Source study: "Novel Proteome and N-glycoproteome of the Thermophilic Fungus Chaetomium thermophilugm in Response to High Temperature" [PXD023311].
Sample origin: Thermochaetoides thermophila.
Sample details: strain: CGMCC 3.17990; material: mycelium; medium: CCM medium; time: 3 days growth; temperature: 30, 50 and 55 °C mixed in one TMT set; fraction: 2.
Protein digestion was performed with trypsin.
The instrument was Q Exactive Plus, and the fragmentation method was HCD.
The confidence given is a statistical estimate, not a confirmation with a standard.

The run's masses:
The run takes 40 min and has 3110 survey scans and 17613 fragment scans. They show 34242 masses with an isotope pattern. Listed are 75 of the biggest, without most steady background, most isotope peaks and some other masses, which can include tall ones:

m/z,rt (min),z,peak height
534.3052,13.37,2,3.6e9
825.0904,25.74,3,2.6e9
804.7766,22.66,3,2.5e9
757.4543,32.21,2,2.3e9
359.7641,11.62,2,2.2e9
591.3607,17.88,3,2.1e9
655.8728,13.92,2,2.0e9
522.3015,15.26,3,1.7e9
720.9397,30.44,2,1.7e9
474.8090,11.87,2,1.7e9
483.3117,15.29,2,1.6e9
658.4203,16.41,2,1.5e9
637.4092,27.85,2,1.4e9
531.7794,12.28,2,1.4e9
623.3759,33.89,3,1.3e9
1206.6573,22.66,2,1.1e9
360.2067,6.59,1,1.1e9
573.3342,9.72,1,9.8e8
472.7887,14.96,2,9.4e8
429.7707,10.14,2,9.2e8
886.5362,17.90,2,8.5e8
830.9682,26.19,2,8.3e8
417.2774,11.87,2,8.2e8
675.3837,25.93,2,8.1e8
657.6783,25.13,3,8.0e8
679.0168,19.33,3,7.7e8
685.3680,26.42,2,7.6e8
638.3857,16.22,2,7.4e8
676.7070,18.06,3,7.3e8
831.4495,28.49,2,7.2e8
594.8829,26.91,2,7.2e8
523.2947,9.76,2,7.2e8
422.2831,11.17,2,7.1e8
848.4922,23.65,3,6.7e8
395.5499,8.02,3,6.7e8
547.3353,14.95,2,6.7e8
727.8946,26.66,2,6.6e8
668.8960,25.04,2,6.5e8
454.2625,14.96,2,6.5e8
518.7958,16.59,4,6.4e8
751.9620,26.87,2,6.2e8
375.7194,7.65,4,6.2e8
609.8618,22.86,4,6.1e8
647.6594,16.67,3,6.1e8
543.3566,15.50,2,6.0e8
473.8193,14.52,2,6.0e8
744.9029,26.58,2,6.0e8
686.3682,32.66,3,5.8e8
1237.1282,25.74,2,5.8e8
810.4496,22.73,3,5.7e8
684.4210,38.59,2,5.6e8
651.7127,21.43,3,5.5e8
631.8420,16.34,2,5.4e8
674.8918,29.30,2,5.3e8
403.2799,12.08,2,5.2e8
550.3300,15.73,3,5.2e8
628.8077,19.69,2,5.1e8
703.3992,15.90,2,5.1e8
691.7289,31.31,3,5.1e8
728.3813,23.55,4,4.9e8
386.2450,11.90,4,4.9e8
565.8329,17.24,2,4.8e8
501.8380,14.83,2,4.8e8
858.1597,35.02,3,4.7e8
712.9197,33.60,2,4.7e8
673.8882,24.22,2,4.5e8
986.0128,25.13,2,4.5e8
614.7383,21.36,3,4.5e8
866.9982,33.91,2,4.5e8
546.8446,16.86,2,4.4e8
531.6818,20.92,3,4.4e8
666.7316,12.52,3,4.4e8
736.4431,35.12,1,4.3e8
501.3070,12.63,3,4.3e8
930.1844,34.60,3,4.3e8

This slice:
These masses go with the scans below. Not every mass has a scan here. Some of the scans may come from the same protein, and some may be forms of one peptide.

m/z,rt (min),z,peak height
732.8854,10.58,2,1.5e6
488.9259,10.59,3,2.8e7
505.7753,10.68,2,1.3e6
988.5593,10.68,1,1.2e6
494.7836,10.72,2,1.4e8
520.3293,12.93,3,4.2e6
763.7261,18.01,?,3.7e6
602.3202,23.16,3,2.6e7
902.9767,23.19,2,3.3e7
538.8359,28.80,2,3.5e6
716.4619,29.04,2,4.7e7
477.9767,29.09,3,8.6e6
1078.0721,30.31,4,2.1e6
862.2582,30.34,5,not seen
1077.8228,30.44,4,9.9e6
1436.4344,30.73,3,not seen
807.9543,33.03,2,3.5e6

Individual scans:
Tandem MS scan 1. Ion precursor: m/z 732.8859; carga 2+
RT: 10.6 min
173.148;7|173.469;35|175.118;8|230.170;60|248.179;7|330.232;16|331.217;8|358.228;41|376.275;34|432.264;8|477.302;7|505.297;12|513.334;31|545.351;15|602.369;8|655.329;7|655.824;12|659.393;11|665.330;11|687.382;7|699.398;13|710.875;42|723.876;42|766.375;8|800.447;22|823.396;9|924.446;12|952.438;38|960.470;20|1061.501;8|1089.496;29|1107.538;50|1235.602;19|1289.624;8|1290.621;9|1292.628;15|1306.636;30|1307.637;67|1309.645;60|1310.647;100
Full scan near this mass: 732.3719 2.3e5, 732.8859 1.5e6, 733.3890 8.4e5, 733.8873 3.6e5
Proposed sequence: [TMT6plex]-QFC[Carbamidomethyl]TGEHK[TMT6plex]
Confidence: 0.99
Source protein: Peptidyl-prolyl cis-trans isomerase (CTHT_0058210, G0SCS0, Chaetomium thermophilum)
Annotated peaks:
  230.170 cleaved tag
  330.232 a1
  358.228 b1
  376.275 y1
  477.302 a2
  505.297 b2
  513.334 y2
  665.330 b3
  699.398 y4
  723.876 precursor-H2O++
  766.375 b4
  800.447 y5
  823.396 b5
  924.446 a6
  952.438 b6
  960.470 y6
  1061.501 a7
  1089.496 b7
  1107.538 y7

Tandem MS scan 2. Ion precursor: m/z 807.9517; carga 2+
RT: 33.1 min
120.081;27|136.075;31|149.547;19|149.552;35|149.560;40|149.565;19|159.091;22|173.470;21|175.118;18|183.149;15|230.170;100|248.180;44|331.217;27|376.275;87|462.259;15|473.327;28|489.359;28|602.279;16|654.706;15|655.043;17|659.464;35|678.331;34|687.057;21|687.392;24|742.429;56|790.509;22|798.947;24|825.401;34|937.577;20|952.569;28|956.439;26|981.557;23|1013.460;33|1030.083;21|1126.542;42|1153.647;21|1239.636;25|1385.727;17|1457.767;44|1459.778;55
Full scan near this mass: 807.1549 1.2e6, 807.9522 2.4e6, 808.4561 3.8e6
Proposed sequence: [TMT6plex]-TMSEFMGLIK[TMT6plex]
Confidence: 0.99
Source protein: homogentisate 1,2-dioxygenase (CTHT_0044520, G0S946, Chaetomium thermophilum)
Annotated peaks:
  120.081 immonium F
  230.170 cleaved tag
  331.217 b1
  376.275 y1
  462.259 b2
  489.359 y2
  659.464 y4
  678.331 b4
  790.509 y5
  798.947 precursor-H2O++
  825.401 b5
  937.577 y6
  956.439 b6
  1013.460 b7
  1126.542 b8
  1153.647 y8
  1239.636 b9

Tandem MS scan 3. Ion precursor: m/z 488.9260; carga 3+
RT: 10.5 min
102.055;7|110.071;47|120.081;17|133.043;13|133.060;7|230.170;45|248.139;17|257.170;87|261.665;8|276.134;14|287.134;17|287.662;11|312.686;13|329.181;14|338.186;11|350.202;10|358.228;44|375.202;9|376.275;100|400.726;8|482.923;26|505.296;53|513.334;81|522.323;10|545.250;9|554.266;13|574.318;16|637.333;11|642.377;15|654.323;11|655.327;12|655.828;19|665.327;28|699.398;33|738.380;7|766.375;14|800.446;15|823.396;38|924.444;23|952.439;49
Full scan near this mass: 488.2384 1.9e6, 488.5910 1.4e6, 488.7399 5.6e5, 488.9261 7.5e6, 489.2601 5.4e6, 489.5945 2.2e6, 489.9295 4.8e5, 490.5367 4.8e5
Same neutral mass as scan 1, in a different charge state and at about the same time. Shared peaks include that scan's b3, b4, b5, b6, y1, y2, y4 and y5.
Proposed sequence: [TMT6plex]-QFC[Carbamidomethyl]TGEHK[TMT6plex]
Confidence: 0.99
Source protein: Peptidyl-prolyl cis-trans isomerase (CTHT_0058210, G0SCS0, Chaetomium thermophilum)
Annotated peaks:
  102.055 immonium E
  110.071 immonium H
  120.081 immonium F
  133.043 immonium C(cam)
  230.170 cleaved tag
  257.170 y2++
  312.686 y3-H2O++
  350.202 y4++
  358.228 b1
  376.275 y1
  400.726 y5++
  482.923 precursor-H2O+++
  505.296 b2
  513.334 y2
  545.250 b7++
  637.333 a3
  642.377 y3
  665.327 b3
  699.398 y4
  738.380 a4
  766.375 b4
  800.446 y5
  823.396 b5
  924.444 a6
  952.439 b6

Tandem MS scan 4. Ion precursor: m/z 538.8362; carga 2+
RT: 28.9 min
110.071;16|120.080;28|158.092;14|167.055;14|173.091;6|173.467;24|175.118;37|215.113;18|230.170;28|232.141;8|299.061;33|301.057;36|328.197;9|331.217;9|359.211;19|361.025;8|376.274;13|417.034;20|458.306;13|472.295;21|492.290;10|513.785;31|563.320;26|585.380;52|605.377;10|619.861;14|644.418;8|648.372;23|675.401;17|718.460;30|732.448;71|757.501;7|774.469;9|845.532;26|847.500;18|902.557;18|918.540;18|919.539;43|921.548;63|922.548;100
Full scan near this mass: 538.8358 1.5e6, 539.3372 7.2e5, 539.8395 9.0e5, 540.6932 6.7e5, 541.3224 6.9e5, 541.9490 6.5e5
Proposed sequence: [TMT6plex]-ELIFIGR
Confidence: 0.99
Source protein: ABC1 atypical kinase-like domain-containing protein (CTHT_0012150, G0S130, Chaetomium thermophilum)
Annotated peaks:
  120.080 immonium F
  158.092 y1-NH3
  175.118 y1
  215.113 y2-NH3
  230.170 cleaved tag
  232.141 y2
  328.197 y3-NH3
  331.217 a1
  359.211 b1
  472.295 b2
  492.290 y4
  585.380 b3
  605.377 y5
  718.460 y6
  732.448 b4
  845.532 b5
  902.557 b6

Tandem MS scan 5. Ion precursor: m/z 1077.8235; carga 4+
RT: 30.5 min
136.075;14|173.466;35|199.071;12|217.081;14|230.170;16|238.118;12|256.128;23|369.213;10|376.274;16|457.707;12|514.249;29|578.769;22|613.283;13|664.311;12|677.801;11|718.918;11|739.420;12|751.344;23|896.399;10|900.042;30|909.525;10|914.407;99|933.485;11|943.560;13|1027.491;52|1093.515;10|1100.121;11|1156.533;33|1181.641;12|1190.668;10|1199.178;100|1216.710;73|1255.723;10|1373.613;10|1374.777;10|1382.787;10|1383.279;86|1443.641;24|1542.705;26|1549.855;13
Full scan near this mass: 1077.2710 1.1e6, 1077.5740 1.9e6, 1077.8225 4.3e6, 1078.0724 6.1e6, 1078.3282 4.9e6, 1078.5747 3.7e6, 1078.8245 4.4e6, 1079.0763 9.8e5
Proposed sequence: [TMT6plex]-N[Deamidated]GFDSYIESEAVPSALPTAQNSPQK[TMT6plex]PPLGLYAEK[TMT6plex] with an M+1 precursor
Confidence: 0.90
Source protein: homogentisate 1,2-dioxygenase (CTHT_0044520, G0S946, Chaetomium thermophilum)
Annotated peaks:
  136.075 immonium Y
  199.071 int. ES-H2O
  217.081 int. ES
  230.170 cleaved tag
  238.118 int. PSA-H2O
  256.128 int. PSA
  369.213 int. PSAL
  376.274 y1
  664.311 b4
  739.420 y4
  751.344 b5
  896.399 b6-H2O
  900.042 y12++
  909.525 y6
  914.407 b6
  943.560 y13++
  1027.491 b7
  1100.121 y16++
  1156.533 b8
  1190.668 y18-NH3++
  1199.178 y18++
  1216.710 y9
  1255.723 y19++
  1374.777 y22-NH3++
  1383.279 y22++
  1443.641 b11
  1542.705 b12

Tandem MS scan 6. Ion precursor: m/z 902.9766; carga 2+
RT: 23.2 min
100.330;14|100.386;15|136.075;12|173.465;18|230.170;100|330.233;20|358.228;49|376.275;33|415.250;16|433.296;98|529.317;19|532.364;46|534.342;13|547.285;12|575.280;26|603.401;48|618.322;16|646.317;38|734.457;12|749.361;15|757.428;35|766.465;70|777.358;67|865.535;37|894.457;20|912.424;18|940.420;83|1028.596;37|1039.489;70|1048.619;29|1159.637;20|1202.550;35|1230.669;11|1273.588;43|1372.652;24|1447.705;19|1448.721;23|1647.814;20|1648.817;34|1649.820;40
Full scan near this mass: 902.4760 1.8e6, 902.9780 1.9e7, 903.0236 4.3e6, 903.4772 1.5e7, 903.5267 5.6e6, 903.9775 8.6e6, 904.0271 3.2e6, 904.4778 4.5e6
Proposed sequence: [TMT6plex]-QGC[Carbamidomethyl]AMYVYAVGK[TMT6plex]
Confidence: 0.99
Source protein: homogentisate 1,2-dioxygenase (CTHT_0044520, G0S946, Chaetomium thermophilum)
Annotated peaks:
  136.075 immonium Y
  230.170 cleaved tag
  330.233 a1
  358.228 b1
  376.275 y1
  415.250 b2
  433.296 y2
  532.364 y3
  547.285 a3
  575.280 b3
  603.401 y4
  618.322 a4
  646.317 b4
  749.361 a5
  766.465 y5
  777.358 b5
  865.535 y6
  894.457 precursor-NH3++
  912.424 a6
  940.420 b6
  1028.596 y7
  1039.489 b7
  1159.637 y8
  1202.550 b8
  1230.669 y9
  1273.588 b9
  1372.652 b10
Probably mixed in: [TMT6plex]-EGIIDGSGITVTGK[TMT6plex] (2+), giving b3 529.317, y3 534.342, y5 734.457, b5 757.428, y9 1048.619

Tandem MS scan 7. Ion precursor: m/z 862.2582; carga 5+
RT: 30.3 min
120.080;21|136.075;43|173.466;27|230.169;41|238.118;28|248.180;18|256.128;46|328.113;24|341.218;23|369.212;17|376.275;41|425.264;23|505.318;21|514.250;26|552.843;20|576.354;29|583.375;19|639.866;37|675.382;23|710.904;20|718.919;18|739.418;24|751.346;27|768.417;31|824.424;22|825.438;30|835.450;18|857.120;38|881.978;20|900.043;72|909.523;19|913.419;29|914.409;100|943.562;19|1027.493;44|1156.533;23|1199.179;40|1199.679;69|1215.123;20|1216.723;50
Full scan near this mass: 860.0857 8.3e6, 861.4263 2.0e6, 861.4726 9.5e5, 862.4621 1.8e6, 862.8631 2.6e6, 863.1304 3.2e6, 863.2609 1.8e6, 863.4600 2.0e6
Proposed sequence: [TMT6plex]-N[Deamidated]GFDSYIESEAVPSALPTAQNSPQK[TMT6plex]PPLGLYAEK[TMT6plex]
Confidence: 0.85
Source protein: homogentisate 1,2-dioxygenase (CTHT_0044520, G0S946, Chaetomium thermophilum)
Annotated peaks:
  120.080 immonium F
  136.075 immonium Y
  230.169 cleaved tag
  238.118 int. PSA-H2O
  256.128 int. PSA
  369.212 int. PSAL
  376.275 y1
  505.318 y2
  576.354 y3
  583.375 int. PQK[TMT6plex]
  739.418 y4
  751.346 b5
  900.043 y12++
  909.523 y6
  914.409 b6
  943.562 y13++
  1027.493 b7
  1156.533 b8
  1199.179 y18++
  1199.679 y9-NH3
  1216.723 y9

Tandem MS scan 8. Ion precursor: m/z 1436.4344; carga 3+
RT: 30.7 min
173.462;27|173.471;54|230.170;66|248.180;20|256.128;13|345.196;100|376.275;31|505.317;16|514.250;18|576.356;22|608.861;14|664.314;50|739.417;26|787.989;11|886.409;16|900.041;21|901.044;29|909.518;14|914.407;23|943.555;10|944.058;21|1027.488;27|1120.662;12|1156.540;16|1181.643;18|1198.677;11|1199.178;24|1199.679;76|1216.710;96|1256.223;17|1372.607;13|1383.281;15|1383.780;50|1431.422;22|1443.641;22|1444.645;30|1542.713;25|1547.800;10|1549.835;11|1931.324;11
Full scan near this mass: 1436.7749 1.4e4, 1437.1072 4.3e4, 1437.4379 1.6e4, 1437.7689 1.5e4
Same neutral mass as scan 7, in a different charge state and at about the same time. The peaks in common include scan 7's y2, y3, y4, y6, y9, y12++, y13++ and y18++.
Proposed sequence: [TMT6plex]-N[Deamidated]GFDSYIESEAVPSALPTAQNSPQK[TMT6plex]PPLGLYAEK[TMT6plex]
Confidence: 0.90
Source protein: homogentisate 1,2-dioxygenase (CTHT_0044520, G0S946, Chaetomium thermophilum)
Annotated peaks:
  230.170 cleaved tag
  256.128 int. PSA
  345.196 b1
  376.275 y1
  505.317 y2
  576.356 y3
  608.861 y9++
  664.314 b4
  739.417 y4
  886.409 a6
  900.041 y12++
  909.518 y6
  914.407 b6
  943.555 y13++
  944.058 y13++ iso1
  1027.488 b7
  1156.540 b8
  1199.178 y18++
  1199.679 y9-NH3
  1216.710 y9
  1372.607 b10
  1383.281 y22++
  1443.641 b11
  1444.645 b11 iso1
  1542.713 b12

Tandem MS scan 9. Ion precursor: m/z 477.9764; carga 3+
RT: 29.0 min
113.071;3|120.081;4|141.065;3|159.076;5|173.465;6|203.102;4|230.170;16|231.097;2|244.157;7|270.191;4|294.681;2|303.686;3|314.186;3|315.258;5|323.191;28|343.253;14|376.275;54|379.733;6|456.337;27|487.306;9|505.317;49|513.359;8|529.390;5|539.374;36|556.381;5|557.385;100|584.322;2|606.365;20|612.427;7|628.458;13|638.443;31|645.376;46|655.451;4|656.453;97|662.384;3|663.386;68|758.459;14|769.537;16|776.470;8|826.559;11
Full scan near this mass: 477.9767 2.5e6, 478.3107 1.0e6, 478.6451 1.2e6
Proposed sequence: [TMT6plex]-ILTVLGTEK[TMT6plex]
Confidence: 0.99
Source protein: AMP-dependent synthetase/ligase domain-containing protein (CTHT_0028540, G0S7R4, Chaetomium thermophilum)
Annotated peaks:
  141.065 int. GT-H2O
  159.076 int. GT
  203.102 int. TE-CO
  230.170 cleaved tag
  231.097 int. TE
  244.157 y2-H2O++
  294.681 y3-H2O++
  303.686 y3++
  315.258 a1
  323.191 y4-H2O++
  343.253 b1
  376.275 y1
  379.733 y5-H2O++
  456.337 b2
  487.306 y2-H2O
  505.317 y2
  529.390 a3
  539.374 b3-H2O
  557.385 b3
  606.365 y3
  628.458 a4
  638.443 b4-H2O
  645.376 y4-H2O
  656.453 b4
  663.386 y4
  758.459 y5-H2O
  769.537 b5
  776.470 y5
  826.559 b6

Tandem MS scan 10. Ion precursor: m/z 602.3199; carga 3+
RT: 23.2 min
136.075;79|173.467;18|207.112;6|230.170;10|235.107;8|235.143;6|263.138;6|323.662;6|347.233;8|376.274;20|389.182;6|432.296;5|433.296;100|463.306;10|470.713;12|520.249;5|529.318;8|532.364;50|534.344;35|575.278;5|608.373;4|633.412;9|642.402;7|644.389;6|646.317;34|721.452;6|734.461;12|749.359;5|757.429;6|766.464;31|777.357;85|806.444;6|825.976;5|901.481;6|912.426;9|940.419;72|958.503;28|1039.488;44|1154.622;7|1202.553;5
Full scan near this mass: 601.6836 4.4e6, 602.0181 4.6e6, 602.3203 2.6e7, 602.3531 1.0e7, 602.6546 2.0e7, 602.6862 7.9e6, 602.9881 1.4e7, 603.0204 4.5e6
Same neutral mass as scan 6, in a different charge state and at about the same time. The peaks in common include that scan's b5, b6, b7, b8, y1, y2, y3 and y5.
Proposed sequence: [TMT6plex]-QGC[Carbamidomethyl]AMYVYAVGK[TMT6plex]
Confidence: 0.99
Source protein: homogentisate 1,2-dioxygenase (CTHT_0044520, G0S946, Chaetomium thermophilum)
Annotated peaks:
  136.075 immonium Y
  207.112 int. YA-CO
  230.170 cleaved tag
  235.107 int. YA
  235.143 int. YV-CO
  263.138 int. YV
  376.274 y1
  433.296 y2
  532.364 y3
  575.278 b3
  646.317 b4
  749.359 a5
  766.464 y5
  777.357 b5
  912.426 a6
  940.419 b6
  1039.488 b7
  1202.553 b8
Probably mixed in: [TMT6plex]-EGIIDGSGITVTGK[TMT6plex] (3+), giving b3 529.318, y3 534.344, y4 633.412, b4 642.402, y5 734.461, b5 757.429, b7 901.481, b8 958.503

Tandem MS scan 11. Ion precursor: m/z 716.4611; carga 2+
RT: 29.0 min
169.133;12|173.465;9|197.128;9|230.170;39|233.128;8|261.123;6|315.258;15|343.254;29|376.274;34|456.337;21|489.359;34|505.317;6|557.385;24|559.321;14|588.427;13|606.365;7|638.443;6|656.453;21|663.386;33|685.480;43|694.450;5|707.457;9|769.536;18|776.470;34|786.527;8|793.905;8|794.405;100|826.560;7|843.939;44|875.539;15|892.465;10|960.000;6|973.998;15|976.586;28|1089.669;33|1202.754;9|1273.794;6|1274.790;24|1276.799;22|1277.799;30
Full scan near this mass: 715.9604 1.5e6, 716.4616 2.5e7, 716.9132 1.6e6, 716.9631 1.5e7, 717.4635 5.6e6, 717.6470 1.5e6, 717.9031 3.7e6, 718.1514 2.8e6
Same neutral mass as scan 9, at another charge and at about the same time. Recurring here: that scan's b4, b5, b6, y1, y2, y3, y4 and y5.
Proposed sequence: [TMT6plex]-ILTVLGTEK[TMT6plex]
Confidence: 0.99
Source protein: AMP-dependent synthetase/ligase domain-containing protein (CTHT_0028540, G0S7R4, Chaetomium thermophilum)
Annotated peaks:
  230.170 cleaved tag
  315.258 a1
  343.254 b1
  376.274 y1
  456.337 b2
  505.317 y2
  557.385 b3
  606.365 y3
  638.443 b4-H2O
  656.453 b4
  663.386 y4
  707.457 precursor-H2O++
  769.536 b5
  776.470 y5
  826.560 b6
  875.539 y6
  976.586 y7
  1089.669 y8

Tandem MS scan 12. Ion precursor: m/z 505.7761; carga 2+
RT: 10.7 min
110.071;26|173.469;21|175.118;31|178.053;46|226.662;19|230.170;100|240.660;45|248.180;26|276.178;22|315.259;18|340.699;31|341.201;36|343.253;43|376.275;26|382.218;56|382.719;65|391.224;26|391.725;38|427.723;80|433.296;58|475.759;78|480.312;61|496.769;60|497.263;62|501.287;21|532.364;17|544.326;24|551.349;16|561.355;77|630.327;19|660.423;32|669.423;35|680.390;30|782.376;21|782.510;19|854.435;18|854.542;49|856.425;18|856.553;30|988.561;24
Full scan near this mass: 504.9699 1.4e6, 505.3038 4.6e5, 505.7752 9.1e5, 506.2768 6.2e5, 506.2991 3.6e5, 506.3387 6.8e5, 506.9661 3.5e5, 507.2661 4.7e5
Proposed sequence: unidentified

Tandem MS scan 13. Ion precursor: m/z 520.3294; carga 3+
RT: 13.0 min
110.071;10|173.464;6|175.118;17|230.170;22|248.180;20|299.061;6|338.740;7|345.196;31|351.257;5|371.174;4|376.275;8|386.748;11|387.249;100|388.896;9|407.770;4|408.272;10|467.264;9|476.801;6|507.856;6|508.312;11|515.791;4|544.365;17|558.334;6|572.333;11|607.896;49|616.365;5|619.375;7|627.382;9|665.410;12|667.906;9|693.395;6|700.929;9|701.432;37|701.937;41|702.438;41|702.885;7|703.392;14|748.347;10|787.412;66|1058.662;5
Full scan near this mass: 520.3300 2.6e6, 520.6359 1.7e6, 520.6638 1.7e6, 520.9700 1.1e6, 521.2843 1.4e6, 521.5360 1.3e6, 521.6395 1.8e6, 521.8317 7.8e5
Proposed sequence: [TMT6plex]-N[Deamidated]AELK[TMT6plex]PAK[TMT6plex]
Confidence: 0.95
Source protein: homogentisate 1,2-dioxygenase (CTHT_0044520, G0S946, Chaetomium thermophilum)
Annotated peaks:
  230.170 cleaved tag
  345.196 b1
  376.275 y1
  507.856 y5++
  508.312 b5++
  544.365 y3
  607.896 y7++

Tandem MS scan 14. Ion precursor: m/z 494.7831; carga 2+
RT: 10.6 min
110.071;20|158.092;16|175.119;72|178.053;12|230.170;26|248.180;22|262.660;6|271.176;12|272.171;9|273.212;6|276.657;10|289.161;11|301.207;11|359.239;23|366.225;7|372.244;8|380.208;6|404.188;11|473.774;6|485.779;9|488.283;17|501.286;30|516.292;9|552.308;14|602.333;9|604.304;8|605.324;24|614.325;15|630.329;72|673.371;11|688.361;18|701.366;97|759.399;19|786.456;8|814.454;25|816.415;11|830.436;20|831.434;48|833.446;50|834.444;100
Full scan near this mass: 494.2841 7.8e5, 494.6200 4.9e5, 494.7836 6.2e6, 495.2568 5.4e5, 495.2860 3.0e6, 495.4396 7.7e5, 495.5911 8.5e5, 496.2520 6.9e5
Proposed sequence: [TMT6plex]-AAEEALR
Confidence: 0.99
Source protein: Thiamine thiazole synthase (CTHT_0017160, G0S2G6, Chaetomium thermophilum)
Annotated peaks:
  158.092 y1-NH3
  175.119 y1
  230.170 cleaved tag
  271.176 y2-NH3
  273.212 a1
  301.207 b1
  359.239 y3
  372.244 b2
  485.779 precursor-H2O++
  488.283 y4
  501.286 b3
  602.333 a4
  630.329 b4
  673.371 a5
  688.361 y6
  701.366 b5
  786.456 a6
  814.454 b6

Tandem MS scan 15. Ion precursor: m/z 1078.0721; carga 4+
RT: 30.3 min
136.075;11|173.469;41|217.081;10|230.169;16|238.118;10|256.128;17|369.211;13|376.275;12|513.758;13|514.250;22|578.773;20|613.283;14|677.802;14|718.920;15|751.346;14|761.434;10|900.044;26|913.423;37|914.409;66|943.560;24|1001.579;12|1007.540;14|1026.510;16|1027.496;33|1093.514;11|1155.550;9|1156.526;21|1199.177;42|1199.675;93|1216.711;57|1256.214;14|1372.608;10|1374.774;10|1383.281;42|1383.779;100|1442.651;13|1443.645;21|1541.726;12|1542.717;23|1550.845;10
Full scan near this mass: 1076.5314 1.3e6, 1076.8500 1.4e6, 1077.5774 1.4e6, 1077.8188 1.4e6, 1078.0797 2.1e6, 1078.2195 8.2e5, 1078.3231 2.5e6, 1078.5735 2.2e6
Proposed sequence: [TMT6plex]-N[Deamidated]GFDSYIESEAVPSALPTAQNSPQK[TMT6plex]PPLGLYAEK[TMT6plex] with an M+2 precursor
Confidence: 0.90
Source protein: homogentisate 1,2-dioxygenase (CTHT_0044520, G0S946, Chaetomium thermophilum)
Annotated peaks:
  136.075 immonium Y
  217.081 int. ES
  230.169 cleaved tag
  238.118 int. PSA-H2O
  256.128 int. PSA
  369.211 int. PSAL
  376.275 y1
  751.346 b5
  900.044 y12++
  914.409 b6
  943.560 y13++
  1027.496 b7
  1156.526 b8
  1199.177 y18++
  1199.675 y9-NH3
  1216.711 y9
  1372.608 b10
  1374.774 y22-NH3++
  1383.281 y22++
  1383.779 y22++ iso1
  1443.645 b11
  1542.717 b12

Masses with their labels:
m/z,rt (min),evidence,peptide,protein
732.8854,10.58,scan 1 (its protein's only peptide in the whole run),[TMT6plex]-QFC[Carbamidomethyl]TGEHK[TMT6plex],Peptidyl-prolyl cis-trans isomerase (G0SCS0) (rests on one peptide)
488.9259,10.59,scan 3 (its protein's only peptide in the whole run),[TMT6plex]-QFC[Carbamidomethyl]TGEHK[TMT6plex],Peptidyl-prolyl cis-trans isomerase (G0SCS0) (rests on one peptide)
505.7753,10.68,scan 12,no label,-
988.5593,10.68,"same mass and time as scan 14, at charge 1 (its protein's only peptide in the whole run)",[TMT6plex]-AAEEALR,Thiamine thiazole synthase (G0S2G6) (rests on one peptide)
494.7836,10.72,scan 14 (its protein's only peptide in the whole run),[TMT6plex]-AAEEALR,Thiamine thiazole synthase (G0S2G6) (rests on one peptide)
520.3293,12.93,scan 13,[TMT6plex]-N[Deamidated]AELK[TMT6plex]PAK[TMT6plex],"homogentisate 1,2-dioxygenase (G0S946)"
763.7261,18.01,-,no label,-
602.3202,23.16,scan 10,[TMT6plex]-QGC[Carbamidomethyl]AMYVYAVGK[TMT6plex],"homogentisate 1,2-dioxygenase (G0S946)"
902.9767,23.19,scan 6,[TMT6plex]-QGC[Carbamidomethyl]AMYVYAVGK[TMT6plex],"homogentisate 1,2-dioxygenase (G0S946)"
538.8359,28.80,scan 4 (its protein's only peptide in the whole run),[TMT6plex]-ELIFIGR,ABC1 atypical kinase-like domain-containing protein (G0S130) (rests on one peptide)
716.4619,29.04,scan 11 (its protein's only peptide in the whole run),[TMT6plex]-ILTVLGTEK[TMT6plex],AMP-dependent synthetase/ligase domain-containing protein (G0S7R4) (rests on one peptide)
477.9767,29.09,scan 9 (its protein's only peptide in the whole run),[TMT6plex]-ILTVLGTEK[TMT6plex],AMP-dependent synthetase/ligase domain-containing protein (G0S7R4) (rests on one peptide)
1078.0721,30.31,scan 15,[TMT6plex]-N[Deamidated]GFDSYIESEAVPSALPTAQNSPQK[TMT6plex]PPLGLYAEK[TMT6plex] with an M+2 precursor,"homogentisate 1,2-dioxygenase (G0S946)"
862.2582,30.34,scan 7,[TMT6plex]-N[Deamidated]GFDSYIESEAVPSALPTAQNSPQK[TMT6plex]PPLGLYAEK[TMT6plex],"homogentisate 1,2-dioxygenase (G0S946)"
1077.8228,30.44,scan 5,[TMT6plex]-N[Deamidated]GFDSYIESEAVPSALPTAQNSPQK[TMT6plex]PPLGLYAEK[TMT6plex] with an M+1 precursor,"homogentisate 1,2-dioxygenase (G0S946)"
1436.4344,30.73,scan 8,[TMT6plex]-N[Deamidated]GFDSYIESEAVPSALPTAQNSPQK[TMT6plex]PPLGLYAEK[TMT6plex],"homogentisate 1,2-dioxygenase (G0S946)"
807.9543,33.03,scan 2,[TMT6plex]-TMSEFMGLIK[TMT6plex],"homogentisate 1,2-dioxygenase (G0S946)"

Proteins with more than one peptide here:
- Scans 2, 5, 6, 7, 8, 10, 13 and 15: 4 peptides of homogentisate 1,2-dioxygenase (CTHT_0044520, G0S946, Chaetomium thermophilum). These scans cover residues 16-49, 139-150, 358-367 and 406-413 of its 471 residues.